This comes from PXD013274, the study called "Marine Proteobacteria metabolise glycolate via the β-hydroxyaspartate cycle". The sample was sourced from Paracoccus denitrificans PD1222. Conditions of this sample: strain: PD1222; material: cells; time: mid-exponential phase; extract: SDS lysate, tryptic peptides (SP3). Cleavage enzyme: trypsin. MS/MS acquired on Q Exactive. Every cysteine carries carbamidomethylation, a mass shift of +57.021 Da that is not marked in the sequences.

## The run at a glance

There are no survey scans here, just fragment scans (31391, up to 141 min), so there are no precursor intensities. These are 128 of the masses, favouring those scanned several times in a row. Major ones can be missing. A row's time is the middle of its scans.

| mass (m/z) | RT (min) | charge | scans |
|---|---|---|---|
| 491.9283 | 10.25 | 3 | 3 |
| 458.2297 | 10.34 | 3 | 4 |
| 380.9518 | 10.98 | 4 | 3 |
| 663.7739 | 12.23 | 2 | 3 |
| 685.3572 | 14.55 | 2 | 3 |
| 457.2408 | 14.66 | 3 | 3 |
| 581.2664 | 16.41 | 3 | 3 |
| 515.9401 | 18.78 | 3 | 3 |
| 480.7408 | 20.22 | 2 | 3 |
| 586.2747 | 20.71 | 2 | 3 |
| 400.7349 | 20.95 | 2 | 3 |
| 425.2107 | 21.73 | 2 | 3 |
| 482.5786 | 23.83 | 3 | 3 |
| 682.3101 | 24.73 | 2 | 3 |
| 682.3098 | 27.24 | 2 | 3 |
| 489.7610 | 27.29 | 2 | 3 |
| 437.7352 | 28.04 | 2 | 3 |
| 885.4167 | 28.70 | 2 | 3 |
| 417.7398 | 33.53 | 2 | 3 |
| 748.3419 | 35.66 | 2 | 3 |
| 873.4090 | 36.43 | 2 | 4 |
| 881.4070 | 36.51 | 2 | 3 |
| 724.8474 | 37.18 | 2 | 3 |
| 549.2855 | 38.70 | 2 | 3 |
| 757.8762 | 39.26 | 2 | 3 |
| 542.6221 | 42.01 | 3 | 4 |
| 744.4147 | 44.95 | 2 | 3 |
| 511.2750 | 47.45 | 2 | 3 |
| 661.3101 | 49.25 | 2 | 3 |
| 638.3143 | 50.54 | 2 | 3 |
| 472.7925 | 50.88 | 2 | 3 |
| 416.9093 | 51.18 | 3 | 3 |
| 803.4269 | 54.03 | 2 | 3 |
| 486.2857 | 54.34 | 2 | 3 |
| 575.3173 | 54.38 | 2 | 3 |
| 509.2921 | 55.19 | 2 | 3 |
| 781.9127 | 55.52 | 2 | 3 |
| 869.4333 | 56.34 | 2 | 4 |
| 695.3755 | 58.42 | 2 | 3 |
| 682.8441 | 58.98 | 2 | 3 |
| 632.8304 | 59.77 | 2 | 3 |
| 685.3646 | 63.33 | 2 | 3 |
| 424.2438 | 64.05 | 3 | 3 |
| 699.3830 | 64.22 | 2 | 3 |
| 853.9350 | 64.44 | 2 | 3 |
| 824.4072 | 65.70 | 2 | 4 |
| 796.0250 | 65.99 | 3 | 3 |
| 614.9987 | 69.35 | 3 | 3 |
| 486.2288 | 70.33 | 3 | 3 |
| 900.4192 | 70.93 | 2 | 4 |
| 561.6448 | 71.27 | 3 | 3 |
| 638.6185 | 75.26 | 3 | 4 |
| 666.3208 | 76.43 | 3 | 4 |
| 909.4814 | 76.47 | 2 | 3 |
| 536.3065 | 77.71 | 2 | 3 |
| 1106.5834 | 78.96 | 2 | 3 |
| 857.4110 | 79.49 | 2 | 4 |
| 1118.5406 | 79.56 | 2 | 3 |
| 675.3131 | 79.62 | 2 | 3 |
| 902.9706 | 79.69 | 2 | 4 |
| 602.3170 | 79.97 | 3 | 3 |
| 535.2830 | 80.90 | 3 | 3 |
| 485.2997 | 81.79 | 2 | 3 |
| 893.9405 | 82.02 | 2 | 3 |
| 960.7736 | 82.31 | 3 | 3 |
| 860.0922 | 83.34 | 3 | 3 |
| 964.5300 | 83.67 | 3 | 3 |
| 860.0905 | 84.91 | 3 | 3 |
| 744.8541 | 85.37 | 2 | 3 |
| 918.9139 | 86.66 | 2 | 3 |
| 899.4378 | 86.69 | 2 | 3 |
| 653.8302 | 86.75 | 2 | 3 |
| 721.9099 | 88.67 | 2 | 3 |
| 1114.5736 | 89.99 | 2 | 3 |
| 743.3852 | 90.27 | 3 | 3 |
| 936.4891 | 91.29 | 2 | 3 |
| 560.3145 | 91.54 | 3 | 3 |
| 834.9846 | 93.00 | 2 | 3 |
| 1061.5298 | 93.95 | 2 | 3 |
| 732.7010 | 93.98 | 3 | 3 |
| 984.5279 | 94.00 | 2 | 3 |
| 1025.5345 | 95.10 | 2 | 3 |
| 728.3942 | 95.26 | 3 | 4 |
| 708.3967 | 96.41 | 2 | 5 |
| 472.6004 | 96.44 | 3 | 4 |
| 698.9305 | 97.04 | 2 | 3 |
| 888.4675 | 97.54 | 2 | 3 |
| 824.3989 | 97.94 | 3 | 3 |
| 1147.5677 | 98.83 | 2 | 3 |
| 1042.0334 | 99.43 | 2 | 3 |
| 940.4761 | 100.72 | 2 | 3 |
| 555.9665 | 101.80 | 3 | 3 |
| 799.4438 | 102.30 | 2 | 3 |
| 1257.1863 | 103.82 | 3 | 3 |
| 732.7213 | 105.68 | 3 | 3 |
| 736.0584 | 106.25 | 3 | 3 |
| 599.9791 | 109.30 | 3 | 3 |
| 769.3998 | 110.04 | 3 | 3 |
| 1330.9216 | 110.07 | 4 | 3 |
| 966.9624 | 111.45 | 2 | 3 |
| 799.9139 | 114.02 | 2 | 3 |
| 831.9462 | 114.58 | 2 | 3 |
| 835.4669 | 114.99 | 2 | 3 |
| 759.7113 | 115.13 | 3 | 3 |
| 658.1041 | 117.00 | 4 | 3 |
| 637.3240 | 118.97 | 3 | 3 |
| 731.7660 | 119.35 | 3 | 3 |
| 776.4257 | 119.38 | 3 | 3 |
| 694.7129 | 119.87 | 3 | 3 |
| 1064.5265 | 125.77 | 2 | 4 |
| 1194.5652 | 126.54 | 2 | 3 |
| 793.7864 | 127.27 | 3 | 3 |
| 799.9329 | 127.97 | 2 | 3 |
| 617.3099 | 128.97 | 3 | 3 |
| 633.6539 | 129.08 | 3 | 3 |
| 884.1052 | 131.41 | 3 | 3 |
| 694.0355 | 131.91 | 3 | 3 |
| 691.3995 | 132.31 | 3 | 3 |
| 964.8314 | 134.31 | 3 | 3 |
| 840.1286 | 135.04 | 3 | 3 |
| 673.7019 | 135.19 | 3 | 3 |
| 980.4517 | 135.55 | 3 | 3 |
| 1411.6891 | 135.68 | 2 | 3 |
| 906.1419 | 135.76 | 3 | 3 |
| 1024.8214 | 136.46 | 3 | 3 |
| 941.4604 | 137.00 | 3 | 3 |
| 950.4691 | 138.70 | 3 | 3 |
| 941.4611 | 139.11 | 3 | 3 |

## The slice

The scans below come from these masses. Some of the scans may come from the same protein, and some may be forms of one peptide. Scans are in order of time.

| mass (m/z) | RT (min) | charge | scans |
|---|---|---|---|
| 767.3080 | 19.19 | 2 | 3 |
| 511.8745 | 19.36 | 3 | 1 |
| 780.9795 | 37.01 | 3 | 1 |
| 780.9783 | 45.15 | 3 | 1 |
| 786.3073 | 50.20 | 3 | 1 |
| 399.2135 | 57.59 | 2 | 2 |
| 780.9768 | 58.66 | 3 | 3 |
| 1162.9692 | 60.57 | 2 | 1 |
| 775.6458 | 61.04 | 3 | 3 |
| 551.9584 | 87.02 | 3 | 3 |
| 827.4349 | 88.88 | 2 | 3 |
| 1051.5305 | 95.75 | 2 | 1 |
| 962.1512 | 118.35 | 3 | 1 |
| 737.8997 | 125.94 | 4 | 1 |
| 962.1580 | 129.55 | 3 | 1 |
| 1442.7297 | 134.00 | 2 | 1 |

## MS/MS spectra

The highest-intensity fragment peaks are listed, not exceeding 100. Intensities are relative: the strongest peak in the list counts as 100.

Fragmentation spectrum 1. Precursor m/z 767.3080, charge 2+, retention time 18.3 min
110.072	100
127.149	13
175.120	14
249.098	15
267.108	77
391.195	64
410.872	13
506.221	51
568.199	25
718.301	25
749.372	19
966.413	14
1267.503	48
Putative peptide: HEDADFTPDDSER, probability 99%
From: Elongation factor G (fusA, A1B023)
Peak identities: Imm-H at 110.072, y1 at 175.120, b2-H2O at 249.098, b2 at 267.108, y3 at 391.195, y4 at 506.221, b5 at 568.199, y6 at 718.301, y8 at 966.413, y11 at 1267.503

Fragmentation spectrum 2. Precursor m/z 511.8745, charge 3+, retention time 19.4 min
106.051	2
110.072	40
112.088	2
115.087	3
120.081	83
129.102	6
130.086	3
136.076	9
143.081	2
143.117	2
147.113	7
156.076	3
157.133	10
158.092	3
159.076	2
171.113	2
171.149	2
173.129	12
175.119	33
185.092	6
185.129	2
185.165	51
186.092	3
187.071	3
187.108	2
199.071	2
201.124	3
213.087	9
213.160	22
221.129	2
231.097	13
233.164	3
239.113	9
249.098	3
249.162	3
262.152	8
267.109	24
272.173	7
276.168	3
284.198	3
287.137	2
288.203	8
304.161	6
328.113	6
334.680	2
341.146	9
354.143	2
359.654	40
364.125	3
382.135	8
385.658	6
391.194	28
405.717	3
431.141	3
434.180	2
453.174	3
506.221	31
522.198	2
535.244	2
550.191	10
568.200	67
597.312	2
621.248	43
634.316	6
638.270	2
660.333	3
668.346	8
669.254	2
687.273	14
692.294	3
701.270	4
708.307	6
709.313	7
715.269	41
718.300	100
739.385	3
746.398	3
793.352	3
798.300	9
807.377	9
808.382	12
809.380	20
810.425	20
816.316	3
Same neutral mass as scan 1, in a different charge state. Recurring here: that scan's b2, b5, y1, y3, y4 and y6.
Putative peptide: HEDADFTPDDSER, probability 99%
From: Elongation factor G (fusA, A1B023)
Peak identities: Imm-H at 110.072, Imm-R-NH3 at 112.088, Imm-F at 120.081, y1-NH3 at 158.092, internal DA-CO at 159.076, y1 at 175.119, internal PD-CO at 185.092, internal DA at 187.071, internal PD at 213.087, a2 at 239.113, b2-H2O at 249.098, b2 at 267.109, y2-NH3 at 287.137, y2 at 304.161, internal PDD at 328.113, a3 at 354.143, y6²⁺ at 359.654, b3-H2O at 364.125, b3 at 382.135, y3 at 391.194, internal EDAD at 431.141, b4 at 453.174, y4 at 506.221, b5-H2O at 550.191, b5 at 568.200, y5 at 621.248, a6 at 687.273, y6-NH3 at 701.270, b6 at 715.269, y6 at 718.300, b7-H2O at 798.300, b7 at 816.316

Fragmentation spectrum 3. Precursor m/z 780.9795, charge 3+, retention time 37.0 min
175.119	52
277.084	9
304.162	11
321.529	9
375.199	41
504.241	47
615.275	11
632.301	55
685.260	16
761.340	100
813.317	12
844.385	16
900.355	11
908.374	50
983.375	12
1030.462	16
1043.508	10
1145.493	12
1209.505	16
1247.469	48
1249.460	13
Putative peptide: MGETHEGASTMDWM(ox)EQEAER, probability 99%
From: Elongation factor G (fusA, A1B023)
Peak identities: y1 at 175.119, internal M(ox)E at 277.084, y2 at 304.162, y3 at 375.199, y4 at 504.241, y5-NH3 at 615.275, y5 at 632.301, b6 at 685.260, y6 at 761.340, b8 at 813.317, y7-CH4SO at 844.385, b9 at 900.355, y7 at 908.374, y8-CH4SO at 1030.462, y9-CH4SO at 1145.493, b12 at 1247.469

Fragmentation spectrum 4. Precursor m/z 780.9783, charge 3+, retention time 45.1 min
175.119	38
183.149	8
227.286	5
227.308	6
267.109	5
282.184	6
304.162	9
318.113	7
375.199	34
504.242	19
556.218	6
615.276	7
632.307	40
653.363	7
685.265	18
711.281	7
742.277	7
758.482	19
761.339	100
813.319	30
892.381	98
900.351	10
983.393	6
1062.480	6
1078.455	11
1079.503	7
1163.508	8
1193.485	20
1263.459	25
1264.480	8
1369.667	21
The same precursor as scan 3, but 8 min later. A modification may sit on another residue here, which would move the fragments between the two sites. Recurring here: scan 3's b8, b9, y1, y2, y3, y4, y5 and y6.
Putative peptide: MGETHEGASTM(ox)DWMEQEAER, probability 99%
From: Elongation factor G (fusA, A1B023)
Peak identities: y1 at 175.119, internal HE at 267.109, y2 at 304.162, b3 at 318.113, y3 at 375.199, y4 at 504.242, b5 at 556.218, y5-NH3 at 615.276, y5 at 632.307, b6 at 685.265, b7 at 742.277, y6 at 761.339, b8 at 813.319, y7 at 892.381, b9 at 900.351, b10-H2O at 983.393, y8 at 1078.455, y9 at 1193.485, b12 at 1263.459

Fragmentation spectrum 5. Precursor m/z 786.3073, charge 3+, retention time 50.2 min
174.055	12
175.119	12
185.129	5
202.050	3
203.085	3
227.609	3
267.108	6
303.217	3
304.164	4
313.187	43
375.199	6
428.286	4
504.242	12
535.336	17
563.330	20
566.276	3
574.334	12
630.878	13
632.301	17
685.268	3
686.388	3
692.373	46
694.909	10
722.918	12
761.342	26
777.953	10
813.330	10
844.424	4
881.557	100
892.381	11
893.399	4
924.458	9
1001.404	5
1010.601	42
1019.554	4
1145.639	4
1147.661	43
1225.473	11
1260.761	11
Compared with scan 3, this peptide measures about 15.98 Da heavier. Shared peaks include scan 3's b6, b8, y1, y2, y3, y4, y5 and y6.
Putative peptide: MGETHEGASTM(ox)DWM(ox)EQEAER, probability 80%
From: Elongation factor G (fusA, A1B023), if the peptide is right
Peak identities: y1 at 175.119, y2 at 304.164, y3 at 375.199, y4 at 504.242, y5 at 632.301, b6 at 685.268, y6 at 761.342, b8 at 813.330, b10 at 1001.404
Probably co-isolated: ALQLHEPSLRPALK (2+), giving b2 at 185.129, b3 at 313.187, y4 at 428.286, b5 at 563.330, b6 at 692.373, y8 at 881.557, y9 at 1010.601, b10 at 1145.639, y10 at 1147.661

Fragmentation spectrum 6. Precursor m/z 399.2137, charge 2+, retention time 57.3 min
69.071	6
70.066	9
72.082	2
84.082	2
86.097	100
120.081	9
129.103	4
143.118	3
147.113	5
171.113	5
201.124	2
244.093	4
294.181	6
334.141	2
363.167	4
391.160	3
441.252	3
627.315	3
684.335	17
Putative peptide: IGADFFK, probability 99%
From: Elongation factor G (fusA, A1B023)
Peak identities: Imm-K-NH3 at 84.082, Imm-L/I at 86.097, Imm-F at 120.081, y1-H2O at 129.103, a2 at 143.118, y1 at 147.113, b2 at 171.113, internal GAD at 244.093, y2 at 294.181, internal ADF at 334.141, internal GADF at 391.160, y3 at 441.252, y5 at 627.315, y6 at 684.335

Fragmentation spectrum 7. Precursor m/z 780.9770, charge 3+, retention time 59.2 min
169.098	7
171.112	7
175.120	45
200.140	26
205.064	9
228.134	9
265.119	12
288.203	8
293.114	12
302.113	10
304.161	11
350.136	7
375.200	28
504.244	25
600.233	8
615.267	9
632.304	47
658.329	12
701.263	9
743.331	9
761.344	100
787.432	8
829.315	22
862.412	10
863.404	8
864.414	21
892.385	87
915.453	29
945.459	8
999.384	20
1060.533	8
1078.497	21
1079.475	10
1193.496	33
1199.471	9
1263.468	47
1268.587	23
The same precursor as scan 4, but 14 min later. A modification may sit on another residue here, which would move the fragments between the two sites. Shared peaks include that scan's y1, y2, y3, y4, y5, y6, y7 and y9.
Putative peptide: M(ox)GETHEGASTMDWMEQEAER, probability 99%
From: Elongation factor G (fusA, A1B023)
Peak identities: y1 at 175.120, b2 at 205.064, internal DW at 302.113, y2 at 304.161, y3 at 375.200, y4 at 504.244, y5-NH3 at 615.267, y5 at 632.304, b6 at 701.263, y6-H2O at 743.331, y6 at 761.344, b8 at 829.315, y7 at 892.385, b10-H2O at 999.384, y9 at 1193.496, b12-CH4SO at 1199.471, b12 at 1263.468

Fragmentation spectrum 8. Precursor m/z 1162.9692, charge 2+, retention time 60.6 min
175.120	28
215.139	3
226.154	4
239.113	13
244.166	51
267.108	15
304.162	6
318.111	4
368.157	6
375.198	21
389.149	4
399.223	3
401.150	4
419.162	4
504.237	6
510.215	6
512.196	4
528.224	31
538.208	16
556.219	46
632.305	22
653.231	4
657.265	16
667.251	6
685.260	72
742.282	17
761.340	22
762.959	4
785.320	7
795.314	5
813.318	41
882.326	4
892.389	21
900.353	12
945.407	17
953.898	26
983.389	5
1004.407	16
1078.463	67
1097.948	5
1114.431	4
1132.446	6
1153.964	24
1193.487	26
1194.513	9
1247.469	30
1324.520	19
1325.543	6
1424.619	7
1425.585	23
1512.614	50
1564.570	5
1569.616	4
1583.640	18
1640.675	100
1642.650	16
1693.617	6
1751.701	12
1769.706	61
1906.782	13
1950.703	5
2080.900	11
Compared with scan 7, this peptide measures about 15.99 Da lighter. Recurring here: that scan's y1, y2, y3, y4, y5, y6, y7 and y9. Shifted by that mass: that scan's b8 to 813.318, b12 to 1247.469.
Putative peptide: MGETHEGASTMDWMEQEAER, probability 99%
From: Elongation factor G (fusA, A1B023)
Peak identities: y1 at 175.120, internal TH at 239.113, internal HE at 267.108, y2 at 304.162, b3 at 318.111, internal ETH at 368.157, y3 at 375.198, internal MEQ at 389.149, b4-H2O at 401.150, b4 at 419.162, y4 at 504.237, a5 at 528.224, b5-H2O at 538.208, b5 at 556.219, y5 at 632.305, a6 at 657.265, b6-H2O at 667.251, b6 at 685.260, b7 at 742.282, y6 at 761.340, a8 at 785.320, b8-H2O at 795.314, b8 at 813.318, b9-H2O at 882.326, y7 at 892.389, b9 at 900.353, y16²⁺ at 953.898, b10-H2O at 983.389, y17²⁺ at 1004.407, y8 at 1078.463, b11-H2O at 1114.431, b11 at 1132.446, prec-H2O²⁺ at 1153.964, y9 at 1193.487, b12 at 1247.469, y10 at 1324.520, y11 at 1425.585, y12 at 1512.614, b14 at 1564.570, y13 at 1583.640, y14 at 1640.675, b15 at 1693.617, y15-H2O at 1751.701, y15 at 1769.706, y16 at 1906.782, b17 at 1950.703

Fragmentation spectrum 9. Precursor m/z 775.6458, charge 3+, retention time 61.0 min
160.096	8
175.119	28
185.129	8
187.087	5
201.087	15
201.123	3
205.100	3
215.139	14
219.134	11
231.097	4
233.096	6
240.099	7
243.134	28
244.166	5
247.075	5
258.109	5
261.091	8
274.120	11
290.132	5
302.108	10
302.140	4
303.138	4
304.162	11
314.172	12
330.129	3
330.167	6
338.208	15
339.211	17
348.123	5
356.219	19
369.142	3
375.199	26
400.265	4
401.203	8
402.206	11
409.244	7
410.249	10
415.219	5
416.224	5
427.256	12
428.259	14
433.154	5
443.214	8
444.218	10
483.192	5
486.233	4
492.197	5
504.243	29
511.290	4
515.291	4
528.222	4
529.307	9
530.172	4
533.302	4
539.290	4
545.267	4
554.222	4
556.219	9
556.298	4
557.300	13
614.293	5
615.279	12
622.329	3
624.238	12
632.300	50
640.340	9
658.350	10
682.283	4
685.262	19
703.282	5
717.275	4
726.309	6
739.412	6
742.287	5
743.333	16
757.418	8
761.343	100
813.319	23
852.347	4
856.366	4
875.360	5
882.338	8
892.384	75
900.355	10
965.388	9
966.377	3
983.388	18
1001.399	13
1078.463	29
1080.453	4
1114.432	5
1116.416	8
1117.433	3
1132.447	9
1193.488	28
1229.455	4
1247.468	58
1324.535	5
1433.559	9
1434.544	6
Same neutral mass as scan 8, in a different charge state and at about the same time. The peaks in common include scan 8's y3, y4, y5, y6, y7, y8, y9 and y10.
Putative peptide: MGETHEGASTMDWMEQEAER, probability 98%
From: Elongation factor G (fusA, A1B023)
Peak identities: y1 at 175.119, internal EA at 201.087, internal TM-CO at 205.100, internal ET at 231.097, internal TM at 233.096, internal EQ-H2O at 240.099, internal MD at 247.075, internal EQ at 258.109, internal ME at 261.091, y2 at 304.162, internal EAE at 330.129, internal TMD at 348.123, y3 at 375.199, internal MDW at 433.154, y4-H2O at 486.233, b10-H2O²⁺ at 492.197, y4 at 504.243, a5 at 528.222, b5 at 556.219, y5-H2O at 614.293, y5-NH3 at 615.279, b12²⁺ at 624.238, y5 at 632.300, b6 at 685.262, b13²⁺ at 717.275, b7 at 742.287, y6-H2O at 743.333, y6 at 761.343, b8 at 813.319, y7-NH3 at 875.360, b9-H2O at 882.338, y7 at 892.384, b9 at 900.355, b10-H2O at 983.388, b10 at 1001.399, y8 at 1078.463, b11-H2O at 1114.432, b11 at 1132.447, y9 at 1193.488, b12-H2O at 1229.455, b12 at 1247.468, y10 at 1324.535, b13 at 1433.559

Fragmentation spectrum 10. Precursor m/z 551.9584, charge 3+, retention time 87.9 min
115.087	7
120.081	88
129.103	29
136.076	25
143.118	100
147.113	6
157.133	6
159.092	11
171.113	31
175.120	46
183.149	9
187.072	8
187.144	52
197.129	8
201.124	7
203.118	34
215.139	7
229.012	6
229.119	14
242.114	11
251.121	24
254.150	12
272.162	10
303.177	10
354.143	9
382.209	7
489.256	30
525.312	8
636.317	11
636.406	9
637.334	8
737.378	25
Putative peptide: GITITSAATTTFWQR, probability 99%
From: Elongation factor G (fusA, A1B023)
Peak identities: Imm-F at 120.081, a2 at 143.118, Imm-W at 159.092, b2 at 171.113, y1 at 175.120, internal IT-CO at 187.144, internal IT-H2O at 197.129, internal IT at 215.139, b3-H2O at 254.150, b3 at 272.162, y2 at 303.177, y3 at 489.256, y4 at 636.317, y5 at 737.378

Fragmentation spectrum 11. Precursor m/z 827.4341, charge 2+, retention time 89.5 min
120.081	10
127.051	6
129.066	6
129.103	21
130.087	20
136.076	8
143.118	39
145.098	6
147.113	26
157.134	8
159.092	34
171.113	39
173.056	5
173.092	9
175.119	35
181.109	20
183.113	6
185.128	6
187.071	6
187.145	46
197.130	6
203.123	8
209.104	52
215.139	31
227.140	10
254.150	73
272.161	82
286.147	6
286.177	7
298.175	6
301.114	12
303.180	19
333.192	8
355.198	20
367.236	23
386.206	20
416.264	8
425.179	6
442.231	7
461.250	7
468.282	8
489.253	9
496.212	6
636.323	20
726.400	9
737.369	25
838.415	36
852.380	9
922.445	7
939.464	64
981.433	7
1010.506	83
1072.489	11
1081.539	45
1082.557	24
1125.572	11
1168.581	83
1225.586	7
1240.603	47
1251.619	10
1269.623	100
The same neutral mass as scan 10, at another charge, but 2 min later. The peaks in common include that scan's b2, b3, y1, y2, y3, y4 and y5.
Putative peptide: GITITSAATTTFWQR, probability 99%
From: Elongation factor G (fusA, A1B023)
Peak identities: Imm-F at 120.081, a2 at 143.118, internal AT-CO at 145.098, Imm-W at 159.092, b2 at 171.113, internal AT at 173.092, y1 at 175.119, internal IT-CO at 187.145, internal IT-H2O at 197.130, internal IT at 215.139, b3-H2O at 254.150, b3 at 272.161, y2-NH3 at 286.147, y2 at 303.180, b4-H2O at 367.236, b5-H2O at 468.282, y3 at 489.253, y4 at 636.323, y5 at 737.369, y6 at 838.415, y7-NH3 at 922.445, y7 at 939.464, y8 at 1010.506, y9 at 1081.539, y10 at 1168.581, y11-H2O at 1251.619, y11 at 1269.623
Probably co-isolated: HATDAQIDEIQALHDEMVGAWK (3+), giving y1 at 147.113, b2 at 209.104, y2 at 333.192, b4 at 425.179, y4 at 461.250, b5 at 496.212, b8 at 852.380, b9 at 981.433, y9 at 1072.489

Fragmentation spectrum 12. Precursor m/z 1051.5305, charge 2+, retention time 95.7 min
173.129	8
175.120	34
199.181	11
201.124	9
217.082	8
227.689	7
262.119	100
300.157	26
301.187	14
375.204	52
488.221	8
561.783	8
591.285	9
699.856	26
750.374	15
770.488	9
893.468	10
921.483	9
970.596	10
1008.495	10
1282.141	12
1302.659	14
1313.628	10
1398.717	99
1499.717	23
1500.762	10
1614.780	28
Putative peptide: FNIIDTPGHVDFTIEVER, probability 90%
From: Elongation factor G (fusA, A1B023)
Peak identities: y1 at 175.120, internal DT at 217.082, b2 at 262.119, b3 at 375.204, y12²⁺ at 699.856, y13²⁺ at 750.374, y7 at 893.468, y8 at 1008.495, y12 at 1398.717, y14 at 1614.780

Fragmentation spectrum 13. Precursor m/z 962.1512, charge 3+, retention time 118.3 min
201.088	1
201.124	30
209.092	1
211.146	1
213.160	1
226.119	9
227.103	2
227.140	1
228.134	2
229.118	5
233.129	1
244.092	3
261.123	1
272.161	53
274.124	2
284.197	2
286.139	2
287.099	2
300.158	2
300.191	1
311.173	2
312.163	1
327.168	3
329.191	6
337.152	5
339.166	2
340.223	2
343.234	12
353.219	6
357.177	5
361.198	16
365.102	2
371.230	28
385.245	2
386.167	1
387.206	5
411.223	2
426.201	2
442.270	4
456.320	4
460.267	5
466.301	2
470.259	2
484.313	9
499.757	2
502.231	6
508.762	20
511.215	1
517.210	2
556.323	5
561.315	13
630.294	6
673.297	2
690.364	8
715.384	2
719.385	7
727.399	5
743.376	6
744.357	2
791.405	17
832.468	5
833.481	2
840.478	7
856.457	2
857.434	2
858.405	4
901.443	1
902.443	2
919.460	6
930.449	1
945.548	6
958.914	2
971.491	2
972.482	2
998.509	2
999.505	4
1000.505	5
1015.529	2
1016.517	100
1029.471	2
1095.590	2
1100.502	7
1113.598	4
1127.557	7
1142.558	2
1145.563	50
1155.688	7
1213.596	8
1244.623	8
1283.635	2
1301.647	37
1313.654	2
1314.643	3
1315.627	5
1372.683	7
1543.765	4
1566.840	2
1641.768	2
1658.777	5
Putative peptide: SLAVLDGAICLLDGNAGVEPQTETVWR, probability 99%
From: Elongation factor G (fusA, A1B023)
Peak identities: b2 at 201.124, internal EP-H2O at 209.092, internal VL at 213.160, internal PQ at 226.119, internal EP at 227.103, internal AGV at 228.134, internal LD at 229.118, internal DGA at 244.092, b3 at 272.161, internal IC at 274.124, internal LAV at 284.197, internal LDG at 286.139, internal DGN at 287.099, internal PQT at 327.168, a4 at 343.234, b4-H2O at 353.219, internal LDGA at 357.177, y2 at 361.198, b4 at 371.230, internal ICL at 387.206, a5 at 456.320, y3 at 460.267, b5-H2O at 466.301, b5 at 484.313, y8-H2O²⁺ at 499.757, internal CLLD at 502.231, y8²⁺ at 508.762, y4 at 561.315, y5 at 690.364, b8 at 727.399, y6 at 791.405, b9 at 840.478, y7-NH3 at 902.443, y7 at 919.460, y8-H2O at 998.509, b10 at 1000.505, y8 at 1016.517, b11-H2O at 1095.590, b11 at 1113.598, y9-H2O at 1127.557, y9 at 1145.563, y10 at 1244.623, y11-H2O at 1283.635, y11 at 1301.647, y12 at 1372.683, y14 at 1543.765, y15 at 1658.777

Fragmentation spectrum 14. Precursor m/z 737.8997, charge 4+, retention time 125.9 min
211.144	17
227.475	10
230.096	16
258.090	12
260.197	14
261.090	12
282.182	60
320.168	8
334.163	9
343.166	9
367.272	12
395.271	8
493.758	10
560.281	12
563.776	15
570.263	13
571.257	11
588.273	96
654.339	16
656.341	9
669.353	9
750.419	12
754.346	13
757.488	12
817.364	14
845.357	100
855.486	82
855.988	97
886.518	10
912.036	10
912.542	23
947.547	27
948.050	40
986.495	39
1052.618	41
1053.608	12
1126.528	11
Putative peptide: DRTGGTPCPIALPIGAEDKLEGIVDLIK, probability 90%
From: Elongation factor G (fusA, A1B023)
Peak identities: internal PI at 211.144, internal PC-CO at 230.096, internal PC at 258.090, y2 at 260.197, internal PIA at 282.182, b7-H2O²⁺ at 334.163, b7²⁺ at 343.166, a6 at 560.281, b11²⁺ at 563.776, b6-H2O at 570.263, b6 at 588.273, y14²⁺ at 750.419, y7 at 757.488, a8 at 817.364, b8 at 845.357, y16²⁺ at 855.486, y16²⁺+i at 855.988, y8 at 886.518, y17²⁺ at 912.036, y18²⁺ at 947.547, y18²⁺+i at 948.050, y20²⁺ at 1052.618, b11 at 1126.528

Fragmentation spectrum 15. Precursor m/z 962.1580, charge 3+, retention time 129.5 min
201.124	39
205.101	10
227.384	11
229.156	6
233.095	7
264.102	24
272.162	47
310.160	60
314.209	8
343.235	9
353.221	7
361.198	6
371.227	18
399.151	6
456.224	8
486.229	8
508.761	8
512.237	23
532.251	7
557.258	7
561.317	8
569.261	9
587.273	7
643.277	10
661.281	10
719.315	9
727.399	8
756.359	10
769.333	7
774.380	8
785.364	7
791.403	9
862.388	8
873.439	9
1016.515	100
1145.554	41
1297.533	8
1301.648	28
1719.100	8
The same precursor as scan 13, but 11 min later. The peaks in common include scan 13's b8, y2, y4, y6, y8, y8²⁺, y9 and y11.
Putative peptide: SLAVLDGAICLLDGNAGVEPQTETVWR, probability 90%
From: Elongation factor G (fusA, A1B023)
Peak identities: b2 at 201.124, b3 at 272.162, a4 at 343.235, b4-H2O at 353.221, y2 at 361.198, b4 at 371.227, y8²⁺ at 508.761, internal PQTET at 557.258, y4 at 561.317, b8 at 727.399, y6-NH3 at 774.380, y6 at 791.403, y8 at 1016.515, y9 at 1145.554, y11 at 1301.648

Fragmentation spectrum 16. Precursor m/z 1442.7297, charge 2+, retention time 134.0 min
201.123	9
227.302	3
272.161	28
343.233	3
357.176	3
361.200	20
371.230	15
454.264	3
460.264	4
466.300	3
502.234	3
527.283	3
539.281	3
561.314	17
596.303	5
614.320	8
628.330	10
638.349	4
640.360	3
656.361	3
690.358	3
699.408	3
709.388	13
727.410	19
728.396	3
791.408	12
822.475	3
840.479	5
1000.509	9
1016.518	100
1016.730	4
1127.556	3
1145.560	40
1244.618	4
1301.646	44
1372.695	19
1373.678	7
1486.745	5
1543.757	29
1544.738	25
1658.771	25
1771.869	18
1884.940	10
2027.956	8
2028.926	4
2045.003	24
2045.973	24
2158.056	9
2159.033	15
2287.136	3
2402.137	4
Same neutral mass as scan 15, at another charge, but 4 min later. Recurring here: scan 15's b4, b8, y2, y4, y6, y8, y9 and y11.
Putative peptide: SLAVLDGAICLLDGNAGVEPQTETVWR, probability 99%
From: Elongation factor G (fusA, A1B023)
Peak identities: b2 at 201.123, b3 at 272.161, a4 at 343.233, internal LDGA at 357.176, y2 at 361.200, b4 at 371.230, y3 at 460.264, b5-H2O at 466.300, internal CLLD at 502.234, y4 at 561.314, b7-H2O at 638.349, b7 at 656.361, y5 at 690.358, a8 at 699.408, b8-H2O at 709.388, b8 at 727.410, y6 at 791.408, b9-H2O at 822.475, b9 at 840.479, b10 at 1000.509, y8 at 1016.518, y9-H2O at 1127.556, y9 at 1145.560, y10 at 1244.618, y11 at 1301.646, y12 at 1372.695, y13 at 1486.745, y14 at 1543.757, y15 at 1658.771, y16 at 1771.869, y17 at 1884.940, y18-NH3 at 2027.956, y18 at 2045.003, y19 at 2158.056

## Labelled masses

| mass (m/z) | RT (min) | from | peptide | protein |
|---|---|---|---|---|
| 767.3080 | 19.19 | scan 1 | HEDADFTPDDSER | fusA |
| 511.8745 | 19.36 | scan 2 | HEDADFTPDDSER | fusA |
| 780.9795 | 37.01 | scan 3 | MGETHEGASTMDWM(ox)EQEAER | fusA |
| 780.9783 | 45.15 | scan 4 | MGETHEGASTM(ox)DWMEQEAER | fusA |
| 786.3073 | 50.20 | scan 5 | MGETHEGASTM(ox)DWM(ox)EQEAER (uncertain) | fusA, if the peptide is right |
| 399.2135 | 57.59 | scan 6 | IGADFFK | fusA |
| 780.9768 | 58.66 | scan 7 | M(ox)GETHEGASTMDWMEQEAER | fusA |
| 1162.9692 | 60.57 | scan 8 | MGETHEGASTMDWMEQEAER | fusA |
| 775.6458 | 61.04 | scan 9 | MGETHEGASTMDWMEQEAER | fusA |
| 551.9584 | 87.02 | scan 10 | GITITSAATTTFWQR | fusA |
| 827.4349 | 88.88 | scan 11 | GITITSAATTTFWQR | fusA |
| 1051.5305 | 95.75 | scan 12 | FNIIDTPGHVDFTIEVER | fusA |
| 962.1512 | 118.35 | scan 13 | SLAVLDGAICLLDGNAGVEPQTETVWR | fusA |
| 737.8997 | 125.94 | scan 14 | DRTGGTPCPIALPIGAEDKLEGIVDLIK | fusA |
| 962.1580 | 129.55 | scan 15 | SLAVLDGAICLLDGNAGVEPQTETVWR | fusA |
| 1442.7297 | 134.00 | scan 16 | SLAVLDGAICLLDGNAGVEPQTETVWR | fusA |

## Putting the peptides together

- Scans 1, 2, 3, 4, 6, 7, 8, 9, 10, 11, 12, 13, 14, 15 and 16: 7 peptides of Elongation factor G (fusA, A1B023). These scans cover residues 40-87, 90-134, 153-159 and 166-193 of its 707 residues. Scan 5 may belong here too.